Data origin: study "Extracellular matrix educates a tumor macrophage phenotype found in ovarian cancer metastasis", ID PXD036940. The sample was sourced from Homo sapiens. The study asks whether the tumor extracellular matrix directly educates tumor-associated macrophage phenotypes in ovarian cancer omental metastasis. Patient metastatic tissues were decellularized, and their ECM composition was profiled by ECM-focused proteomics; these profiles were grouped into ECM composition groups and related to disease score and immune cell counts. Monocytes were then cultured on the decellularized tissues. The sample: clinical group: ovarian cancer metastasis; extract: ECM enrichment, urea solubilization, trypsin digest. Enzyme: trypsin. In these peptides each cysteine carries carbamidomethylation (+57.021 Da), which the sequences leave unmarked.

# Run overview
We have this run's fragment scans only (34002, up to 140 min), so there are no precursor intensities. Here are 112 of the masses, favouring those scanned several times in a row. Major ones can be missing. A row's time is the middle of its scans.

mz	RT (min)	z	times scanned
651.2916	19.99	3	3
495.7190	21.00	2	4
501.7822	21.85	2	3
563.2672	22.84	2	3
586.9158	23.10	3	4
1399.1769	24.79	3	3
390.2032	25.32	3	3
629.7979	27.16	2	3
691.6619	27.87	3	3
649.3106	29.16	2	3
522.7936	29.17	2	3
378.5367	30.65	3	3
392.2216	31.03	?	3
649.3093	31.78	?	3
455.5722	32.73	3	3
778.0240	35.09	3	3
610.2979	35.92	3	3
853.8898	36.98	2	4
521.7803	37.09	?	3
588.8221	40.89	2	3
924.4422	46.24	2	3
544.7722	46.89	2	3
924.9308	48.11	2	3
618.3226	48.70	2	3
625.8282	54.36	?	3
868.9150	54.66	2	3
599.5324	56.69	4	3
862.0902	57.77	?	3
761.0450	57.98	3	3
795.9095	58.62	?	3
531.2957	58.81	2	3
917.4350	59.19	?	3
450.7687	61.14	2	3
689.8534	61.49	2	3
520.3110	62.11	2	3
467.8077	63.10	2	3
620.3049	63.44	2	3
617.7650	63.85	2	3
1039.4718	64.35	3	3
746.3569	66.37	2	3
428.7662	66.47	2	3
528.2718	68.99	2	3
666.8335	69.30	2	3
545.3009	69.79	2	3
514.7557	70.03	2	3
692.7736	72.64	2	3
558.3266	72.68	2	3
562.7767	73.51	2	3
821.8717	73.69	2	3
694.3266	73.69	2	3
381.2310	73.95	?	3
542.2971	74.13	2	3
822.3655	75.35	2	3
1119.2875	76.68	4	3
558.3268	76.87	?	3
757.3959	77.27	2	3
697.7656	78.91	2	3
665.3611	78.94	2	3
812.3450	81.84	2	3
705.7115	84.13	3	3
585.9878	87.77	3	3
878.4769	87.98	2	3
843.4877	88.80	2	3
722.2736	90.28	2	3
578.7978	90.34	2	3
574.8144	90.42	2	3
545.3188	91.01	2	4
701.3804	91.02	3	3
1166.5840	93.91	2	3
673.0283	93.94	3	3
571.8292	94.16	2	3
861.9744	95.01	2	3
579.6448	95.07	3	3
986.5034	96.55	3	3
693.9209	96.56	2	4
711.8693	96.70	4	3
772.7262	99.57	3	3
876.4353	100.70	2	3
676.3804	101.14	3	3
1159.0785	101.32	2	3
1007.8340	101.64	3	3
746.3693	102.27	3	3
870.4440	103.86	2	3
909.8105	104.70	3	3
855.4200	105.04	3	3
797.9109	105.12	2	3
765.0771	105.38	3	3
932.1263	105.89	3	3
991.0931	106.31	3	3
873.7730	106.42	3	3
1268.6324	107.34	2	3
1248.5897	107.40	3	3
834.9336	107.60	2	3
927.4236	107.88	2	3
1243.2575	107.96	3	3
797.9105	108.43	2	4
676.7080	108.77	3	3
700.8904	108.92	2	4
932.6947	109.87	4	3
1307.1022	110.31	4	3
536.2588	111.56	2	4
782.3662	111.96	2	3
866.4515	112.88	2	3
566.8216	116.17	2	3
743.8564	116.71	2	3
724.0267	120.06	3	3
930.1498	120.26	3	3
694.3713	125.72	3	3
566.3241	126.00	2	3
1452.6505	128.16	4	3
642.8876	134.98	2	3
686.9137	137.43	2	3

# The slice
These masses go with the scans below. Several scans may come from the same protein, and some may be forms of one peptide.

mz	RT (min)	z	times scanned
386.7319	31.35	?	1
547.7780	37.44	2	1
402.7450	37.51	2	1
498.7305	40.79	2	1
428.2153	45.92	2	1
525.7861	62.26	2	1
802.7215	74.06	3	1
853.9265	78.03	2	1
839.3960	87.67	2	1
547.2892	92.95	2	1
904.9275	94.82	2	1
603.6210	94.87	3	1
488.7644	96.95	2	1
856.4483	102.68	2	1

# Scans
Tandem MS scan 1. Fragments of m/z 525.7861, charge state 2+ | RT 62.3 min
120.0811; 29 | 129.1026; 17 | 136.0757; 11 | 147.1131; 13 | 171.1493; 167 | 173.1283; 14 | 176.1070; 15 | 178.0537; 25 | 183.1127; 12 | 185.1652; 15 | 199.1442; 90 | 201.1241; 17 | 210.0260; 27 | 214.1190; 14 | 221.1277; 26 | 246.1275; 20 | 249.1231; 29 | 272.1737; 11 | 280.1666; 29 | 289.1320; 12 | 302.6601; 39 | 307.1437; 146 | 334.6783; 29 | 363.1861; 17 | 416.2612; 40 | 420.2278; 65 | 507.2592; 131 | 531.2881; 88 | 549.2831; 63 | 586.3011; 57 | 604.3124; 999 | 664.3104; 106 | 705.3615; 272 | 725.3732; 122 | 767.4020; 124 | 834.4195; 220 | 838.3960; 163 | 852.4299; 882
Peptide matches:
1. VVFTPSICK (99%)
Protein: Latent-transforming growth factor beta-binding protein 1 (LTBP1, Q14766)
Peak labels: 120.08 -> imm(F), 129.10 -> y1-H2O, 147.11 -> y1, 171.15 -> a2, 173.13 -> internal SI-CO, 183.11 -> internal SI-H2O, 199.14 -> b2, 201.12 -> internal SI, 221.13 -> internal FT-CO, 249.12 -> internal FT, 289.13 -> y2-H2O, 302.66 -> y5^2, 307.14 -> y2, 420.23 -> y3, 507.26 -> y4, 586.30 -> y5-H2O, 604.31 -> y5, 705.36 -> y6, 834.42 -> y7-H2O, 852.43 -> y7

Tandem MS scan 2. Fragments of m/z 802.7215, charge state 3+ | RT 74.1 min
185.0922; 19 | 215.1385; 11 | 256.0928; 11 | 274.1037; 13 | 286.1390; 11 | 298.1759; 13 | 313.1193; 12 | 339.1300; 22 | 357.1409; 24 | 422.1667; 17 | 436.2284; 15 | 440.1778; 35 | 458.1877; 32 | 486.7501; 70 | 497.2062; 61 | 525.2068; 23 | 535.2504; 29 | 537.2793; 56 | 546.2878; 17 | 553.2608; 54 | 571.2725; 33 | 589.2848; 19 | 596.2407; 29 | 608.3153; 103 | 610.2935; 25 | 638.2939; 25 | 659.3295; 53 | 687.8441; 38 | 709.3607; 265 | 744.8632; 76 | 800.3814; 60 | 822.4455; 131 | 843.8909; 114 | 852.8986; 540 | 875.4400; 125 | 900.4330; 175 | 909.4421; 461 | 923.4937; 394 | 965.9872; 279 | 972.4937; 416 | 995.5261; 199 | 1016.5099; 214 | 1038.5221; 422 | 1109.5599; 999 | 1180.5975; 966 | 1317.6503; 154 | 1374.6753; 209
Peptide matches:
1. GN[+0.9840]TTTLISENGHAADTLTATNFR (95%)
Protein: Latent-transforming growth factor beta-binding protein 1 (LTBP1, Q14766)
Peak labels: 215.14 -> internal TL, 256.09 -> b3-H2O, 274.10 -> b3, 357.14 -> b4-H2O, 436.23 -> y3, 458.19 -> b5-H2O, 537.28 -> y4, 571.27 -> b6-H2O, 589.28 -> b6, 608.32 -> y5, 659.33 -> y12^2, 687.84 -> y13^2, 709.36 -> y6, 744.86 -> y14^2, 800.38 -> y15-H2O^2, 822.45 -> y7, 843.89 -> y16-H2O^2, 852.90 -> y16^2, 900.43 -> b9-H2O, 909.44 -> y17^2, 923.49 -> y8, 965.99 -> y18^2, 1016.51 -> y19^2, 1038.52 -> y9, 1109.56 -> y10, 1180.60 -> y11, 1317.65 -> y12, 1374.68 -> y13

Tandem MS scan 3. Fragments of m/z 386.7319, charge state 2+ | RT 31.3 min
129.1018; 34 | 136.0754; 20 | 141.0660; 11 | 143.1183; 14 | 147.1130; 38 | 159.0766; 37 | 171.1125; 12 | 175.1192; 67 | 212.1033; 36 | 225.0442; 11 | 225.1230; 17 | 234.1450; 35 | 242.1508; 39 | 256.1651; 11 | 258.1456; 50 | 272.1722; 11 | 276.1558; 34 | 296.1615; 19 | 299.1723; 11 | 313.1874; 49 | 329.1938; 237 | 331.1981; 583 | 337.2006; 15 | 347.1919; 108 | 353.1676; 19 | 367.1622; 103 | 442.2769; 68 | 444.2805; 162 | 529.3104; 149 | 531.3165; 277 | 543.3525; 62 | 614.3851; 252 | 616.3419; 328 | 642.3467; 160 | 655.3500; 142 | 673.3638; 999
Peptide matches:
1. ASAVIPSK (99%)
Protein: Inter-alpha-trypsin inhibitor heavy chain H5 (ITIH5, Q86UX2)
Peak labels: 129.10 -> y1-H2O, 141.07 -> b2-H2O, 147.11 -> y1, 159.08 -> b2, 212.10 -> b3-H2O, 234.15 -> y2, 258.15 -> internal SAV, 313.19 -> y3-H2O, 331.20 -> y3, 444.28 -> y4, 543.35 -> y5, 614.39 -> y6
Looks chimeric with: VGSSLPGR (2+), giving 175.12 -> y1, 329.19 -> y3, 442.28 -> y4, 529.31 -> y5, 616.34 -> y6, 673.36 -> y7

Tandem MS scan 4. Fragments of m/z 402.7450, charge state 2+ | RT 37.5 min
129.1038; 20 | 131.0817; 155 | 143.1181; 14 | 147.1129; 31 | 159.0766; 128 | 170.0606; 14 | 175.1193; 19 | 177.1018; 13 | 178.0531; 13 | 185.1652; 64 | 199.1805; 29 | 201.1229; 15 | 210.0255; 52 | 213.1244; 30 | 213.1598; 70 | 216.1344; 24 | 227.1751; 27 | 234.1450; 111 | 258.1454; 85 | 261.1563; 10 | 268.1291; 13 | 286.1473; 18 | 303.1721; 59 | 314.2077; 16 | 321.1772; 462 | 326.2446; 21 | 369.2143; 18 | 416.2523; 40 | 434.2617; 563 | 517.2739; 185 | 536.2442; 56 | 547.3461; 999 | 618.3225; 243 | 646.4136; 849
Peptide matches:
1. SAVLISSK (99%)
Protein: Trifunctional enzyme subunit alpha, mitochondrial (HADHA, P40939)
Peak labels: 129.10 -> y1-H2O, 131.08 -> a2, 147.11 -> y1, 159.08 -> b2, 185.17 -> internal VL-CO, 199.18 -> internal LI-CO, 201.12 -> internal IS, 213.16 -> internal VL, 216.13 -> y2-H2O, 227.18 -> internal LI, 234.15 -> y2, 258.15 -> b3, 314.21 -> internal LIS, 321.18 -> y3, 326.24 -> internal VLI, 416.25 -> y4-H2O, 434.26 -> y4, 547.35 -> y5, 646.41 -> y6

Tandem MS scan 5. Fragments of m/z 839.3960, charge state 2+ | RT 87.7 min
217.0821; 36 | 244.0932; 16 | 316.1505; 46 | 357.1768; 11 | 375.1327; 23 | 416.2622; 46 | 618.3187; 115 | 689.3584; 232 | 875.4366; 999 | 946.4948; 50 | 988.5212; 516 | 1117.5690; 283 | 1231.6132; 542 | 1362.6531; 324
Peptide matches:
1. SEVMNEIWASDQIR (99%)
Protein: Trifunctional enzyme subunit alpha, mitochondrial (HADHA, P40939)
Peak labels: 217.08 -> b2, 244.09 -> internal NE, 316.15 -> b3, 357.18 -> internal NEI, 375.13 -> internal MNE, 416.26 -> y3, 618.32 -> y5, 689.36 -> y6, 875.44 -> y7, 988.52 -> y8, 1117.57 -> y9, 1231.61 -> y10, 1362.65 -> y11

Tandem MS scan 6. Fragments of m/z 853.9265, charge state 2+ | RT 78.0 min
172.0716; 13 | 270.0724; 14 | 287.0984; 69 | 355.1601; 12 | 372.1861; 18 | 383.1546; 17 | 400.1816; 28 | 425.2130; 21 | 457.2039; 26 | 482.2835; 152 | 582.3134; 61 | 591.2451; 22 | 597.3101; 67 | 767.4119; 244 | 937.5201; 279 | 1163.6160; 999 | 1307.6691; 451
Peptide matches:
1. [+43.0058]-QDLGSPEGIAVDHLGR (80%)
Protein: Nidogen-1 (NID1, P14543), if the peptide is right
Peak labels: 172.07 -> b1, 270.07 -> b2-NH3, 287.10 -> b2, 372.19 -> a3, 383.15 -> b3-NH3, 400.18 -> b3, 457.20 -> b4, 482.28 -> y4, 582.31 -> y11^2, 597.31 -> y5, 767.41 -> y7, 937.52 -> y9, 1163.62 -> y11, 1307.67 -> y13

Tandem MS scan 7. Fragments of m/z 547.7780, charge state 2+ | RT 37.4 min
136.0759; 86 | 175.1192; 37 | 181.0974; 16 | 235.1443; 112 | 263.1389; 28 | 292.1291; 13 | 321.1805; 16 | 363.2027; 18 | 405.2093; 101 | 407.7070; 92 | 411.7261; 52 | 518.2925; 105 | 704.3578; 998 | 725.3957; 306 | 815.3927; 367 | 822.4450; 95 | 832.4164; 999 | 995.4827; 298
Peptide matches:
1. VYQGEITER (99%)
Protein: Inter-alpha-trypsin inhibitor heavy chain H5 (ITIH5, Q86UX2)
Peak labels: 136.08 -> imm(Y), 175.12 -> y1, 235.14 -> a2, 263.14 -> b2, 292.13 -> internal YQ, 363.20 -> a3, 405.21 -> y3, 407.71 -> y7-H2O^2, 518.29 -> y4, 704.36 -> y6, 815.39 -> y7-NH3, 832.42 -> y7, 995.48 -> y8

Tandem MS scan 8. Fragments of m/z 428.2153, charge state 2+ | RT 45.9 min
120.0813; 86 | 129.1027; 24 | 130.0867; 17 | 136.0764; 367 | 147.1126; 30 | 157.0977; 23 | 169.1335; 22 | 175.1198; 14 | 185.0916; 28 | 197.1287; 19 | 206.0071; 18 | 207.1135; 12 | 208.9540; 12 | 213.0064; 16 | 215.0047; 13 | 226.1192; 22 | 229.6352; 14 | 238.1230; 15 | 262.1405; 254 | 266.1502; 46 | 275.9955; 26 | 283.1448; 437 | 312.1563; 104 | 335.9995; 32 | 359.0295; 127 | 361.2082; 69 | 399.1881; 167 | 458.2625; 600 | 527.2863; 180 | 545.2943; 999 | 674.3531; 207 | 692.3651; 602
Peptide matches:
1. YFSPVDK (99%)
Protein: Trifunctional enzyme subunit alpha, mitochondrial (HADHA, P40939)
Peak labels: 120.08 -> imm(F), 129.10 -> y1-H2O, 130.09 -> y1-NH3, 136.08 -> imm(Y), 147.11 -> y1, 157.10 -> internal SP-CO, 169.13 -> internal PV-CO, 185.09 -> internal SP, 197.13 -> internal PV, 229.64 -> y4^2, 262.14 -> y2, 283.14 -> a2, 312.16 -> internal PVD, 361.21 -> y3, 399.19 -> internal SPVD, 458.26 -> y4, 527.29 -> y5-H2O, 545.29 -> y5, 674.35 -> y6-H2O, 692.37 -> y6

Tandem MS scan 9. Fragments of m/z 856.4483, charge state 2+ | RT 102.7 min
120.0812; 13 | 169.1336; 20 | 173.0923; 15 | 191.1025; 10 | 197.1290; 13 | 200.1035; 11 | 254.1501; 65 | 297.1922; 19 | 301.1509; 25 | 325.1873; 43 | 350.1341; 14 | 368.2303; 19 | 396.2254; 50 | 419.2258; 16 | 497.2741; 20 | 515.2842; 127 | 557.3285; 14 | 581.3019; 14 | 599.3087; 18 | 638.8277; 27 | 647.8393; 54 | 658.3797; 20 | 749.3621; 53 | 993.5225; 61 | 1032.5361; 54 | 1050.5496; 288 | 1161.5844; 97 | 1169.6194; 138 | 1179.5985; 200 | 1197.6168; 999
Peptide matches:
1. KLDSLTTSFGFPVGAAT (90%)
Protein: Trifunctional enzyme subunit alpha, mitochondrial (HADHA, P40939)
Peak labels: 120.08 -> imm(F), 169.13 -> internal PV-CO, 173.09 -> y2-H2O, 191.10 -> y2, 197.13 -> internal PV, 200.10 -> internal GAA, 254.15 -> internal PVG, 301.15 -> y4-H2O, 325.19 -> internal PVGA, 396.23 -> internal PVGAA, 497.27 -> b9^2, 515.28 -> y6, 557.33 -> b5, 599.31 -> b11^2, 638.83 -> b12-H2O^2, 647.84 -> b12^2, 658.38 -> b6, 993.52 -> b9, 1032.54 -> b10-H2O, 1050.55 -> b10, 1169.62 -> a11, 1179.60 -> b11-H2O, 1197.62 -> b11

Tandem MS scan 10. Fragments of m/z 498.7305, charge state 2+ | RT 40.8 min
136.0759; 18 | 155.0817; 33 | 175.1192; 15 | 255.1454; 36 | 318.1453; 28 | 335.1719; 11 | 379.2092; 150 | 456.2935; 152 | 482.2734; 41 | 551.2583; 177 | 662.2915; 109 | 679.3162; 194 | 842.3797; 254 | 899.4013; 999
Peptide matches:
1. PGYQGDGFR (99%)
Protein: Nidogen-1 (NID1, P14543)
Peak labels: 136.08 -> imm(Y), 155.08 -> b2, 175.12 -> y1, 318.15 -> b3, 379.21 -> y3, 551.26 -> y5, 662.29 -> y6-NH3, 679.32 -> y6, 842.38 -> y7, 899.40 -> y8

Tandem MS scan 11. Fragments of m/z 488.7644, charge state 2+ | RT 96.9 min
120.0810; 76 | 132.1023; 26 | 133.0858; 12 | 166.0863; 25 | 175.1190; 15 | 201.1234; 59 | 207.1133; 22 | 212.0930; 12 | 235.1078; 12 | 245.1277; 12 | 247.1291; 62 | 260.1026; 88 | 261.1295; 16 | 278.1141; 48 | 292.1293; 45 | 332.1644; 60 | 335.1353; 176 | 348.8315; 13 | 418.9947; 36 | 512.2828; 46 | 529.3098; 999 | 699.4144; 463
Peptide matches:
1. [+43.0058]-SFGLPSIGR (85%)
Protein: Propionyl-CoA carboxylase alpha chain, mitochondrial (PCCA, P05165)
Peak labels: 120.08 -> imm(F), 175.12 -> y1, 201.12 -> internal SI, 260.10 -> b2-H2O, 278.11 -> b2, 335.14 -> b3, 512.28 -> y5-NH3, 529.31 -> y5, 699.41 -> y7

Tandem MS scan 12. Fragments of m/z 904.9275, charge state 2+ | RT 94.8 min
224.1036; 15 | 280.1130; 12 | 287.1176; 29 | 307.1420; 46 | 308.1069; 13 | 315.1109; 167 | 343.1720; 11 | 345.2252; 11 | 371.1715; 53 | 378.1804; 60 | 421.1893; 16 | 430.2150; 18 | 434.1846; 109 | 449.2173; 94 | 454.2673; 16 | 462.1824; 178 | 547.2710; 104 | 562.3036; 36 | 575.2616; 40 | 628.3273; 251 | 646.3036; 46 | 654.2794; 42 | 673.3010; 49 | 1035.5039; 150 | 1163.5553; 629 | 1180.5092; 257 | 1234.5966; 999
Peptide matches:
1. PGCFIAGADINMLAACK (99%)
Protein: Trifunctional enzyme subunit alpha, mitochondrial (HADHA, P40939)
Peak labels: 280.11 -> internal CF-CO, 287.12 -> a3, 307.14 -> y2, 308.11 -> internal CF, 315.11 -> b3, 378.18 -> y3, 421.19 -> internal CFI, 430.22 -> internal NMLA, 434.18 -> a4, 449.22 -> y4, 462.18 -> b4, 547.27 -> a5, 562.30 -> y5, 575.26 -> b5, 646.30 -> b6, 1035.50 -> y9, 1163.56 -> y11, 1234.60 -> y12

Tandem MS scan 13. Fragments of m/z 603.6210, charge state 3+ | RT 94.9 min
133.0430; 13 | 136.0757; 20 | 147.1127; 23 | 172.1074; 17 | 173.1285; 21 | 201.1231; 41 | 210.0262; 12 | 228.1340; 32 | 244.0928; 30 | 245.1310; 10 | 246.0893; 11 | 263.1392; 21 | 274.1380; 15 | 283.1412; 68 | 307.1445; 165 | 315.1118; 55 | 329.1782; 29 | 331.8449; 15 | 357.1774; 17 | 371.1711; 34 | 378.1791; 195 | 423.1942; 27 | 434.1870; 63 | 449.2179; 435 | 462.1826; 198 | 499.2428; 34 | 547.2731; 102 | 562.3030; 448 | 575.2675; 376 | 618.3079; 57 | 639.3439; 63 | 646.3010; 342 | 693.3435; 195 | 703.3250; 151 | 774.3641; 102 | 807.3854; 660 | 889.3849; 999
Same neutral mass as scan 12, at another charge and at about the same time. Recurring here: scan 12's b3, b4, b5, b6, y2, y3, y4 and y5.
Peptide matches:
1. PGCFIAGADINMLAACK (99%)
Protein: Trifunctional enzyme subunit alpha, mitochondrial (HADHA, P40939)
Peak labels: 133.04 -> imm(C(cam)), 147.11 -> y1, 228.13 -> internal IN, 244.09 -> internal GAD, 245.13 -> internal ML, 246.09 -> internal NM, 307.14 -> y2, 315.11 -> b3, 357.18 -> internal GADI, 378.18 -> y3, 434.19 -> a4, 449.22 -> y4, 462.18 -> b4, 547.27 -> a5, 562.30 -> y5, 575.27 -> b5, 618.31 -> a6, 646.30 -> b6, 693.34 -> y6, 703.33 -> b7, 774.36 -> b8, 807.39 -> y7, 889.38 -> b9

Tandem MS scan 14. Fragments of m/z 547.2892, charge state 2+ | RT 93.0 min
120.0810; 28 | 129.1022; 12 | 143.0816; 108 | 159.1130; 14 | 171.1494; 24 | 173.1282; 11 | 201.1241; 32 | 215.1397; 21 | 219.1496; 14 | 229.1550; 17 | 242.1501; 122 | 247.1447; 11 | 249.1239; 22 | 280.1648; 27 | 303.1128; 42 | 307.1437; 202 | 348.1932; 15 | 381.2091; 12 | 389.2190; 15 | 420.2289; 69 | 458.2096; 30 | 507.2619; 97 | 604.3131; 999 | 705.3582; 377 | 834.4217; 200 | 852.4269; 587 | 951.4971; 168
Compared with scan 1, the neutral mass is about 43.01 Da heavier. The peaks in common include that scan's y2, y3, y4, y5, y6 and y7. Shifted by that mass: scan 1's b2 to 242.15.
Peptide matches:
1. [+43.0058]-VVFTPSICK (80%)
Protein: Latent-transforming growth factor beta-binding protein 1 (LTBP1, Q14766), if the peptide is right
Peak labels: 120.08 -> imm(F), 129.10 -> y1-H2O, 143.08 -> b1, 173.13 -> internal SI-CO, 201.12 -> internal SI, 219.15 -> internal VF-CO, 242.15 -> b2, 247.14 -> internal VF, 249.12 -> internal FT, 307.14 -> y2, 348.19 -> internal VFT, 389.22 -> b3, 420.23 -> y3, 458.21 -> internal PSIC, 507.26 -> y4, 604.31 -> y5, 705.36 -> y6, 834.42 -> y7-H2O, 852.43 -> y7, 951.50 -> y8

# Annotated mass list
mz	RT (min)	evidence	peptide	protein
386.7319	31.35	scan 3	ASAVIPSK	ITIH5
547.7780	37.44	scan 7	VYQGEITER	ITIH5
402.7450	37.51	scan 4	SAVLISSK	HADHA
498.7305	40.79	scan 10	PGYQGDGFR	NID1
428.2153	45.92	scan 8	YFSPVDK	HADHA
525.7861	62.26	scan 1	VVFTPSICK	LTBP1
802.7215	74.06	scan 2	GN[+0.9840]TTTLISENGHAADTLTATNFR	LTBP1
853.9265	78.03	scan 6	[+43.0058]-QDLGSPEGIAVDHLGR (uncertain)	NID1, if the peptide is right
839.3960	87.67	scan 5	SEVMNEIWASDQIR	HADHA
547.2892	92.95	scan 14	[+43.0058]-VVFTPSICK (uncertain)	LTBP1, if the peptide is right
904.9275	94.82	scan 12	PGCFIAGADINMLAACK	HADHA
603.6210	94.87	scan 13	PGCFIAGADINMLAACK	HADHA
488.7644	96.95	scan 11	[+43.0058]-SFGLPSIGR	PCCA
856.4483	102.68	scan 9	KLDSLTTSFGFPVGAAT	HADHA

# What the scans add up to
- Scans 1 and 2: 2 peptides of Latent-transforming growth factor beta-binding protein 1 (LTBP1, Q14766). These scans cover residues 354-362 and 377-399 of its 1721 residues. Scan 14 may belong here too.
- Scans 3 and 7: 2 peptides of Inter-alpha-trypsin inhibitor heavy chain H5 (ITIH5, Q86UX2). These scans cover residues 106-114 and 143-150 of its 942 residues.
- Scans 4, 5, 8, 9, 12 and 13: 5 peptides of Trifunctional enzyme subunit alpha, mitochondrial (HADHA, P40939). These scans cover residues 73-111, 499-505 and 570-586 of its 763 residues.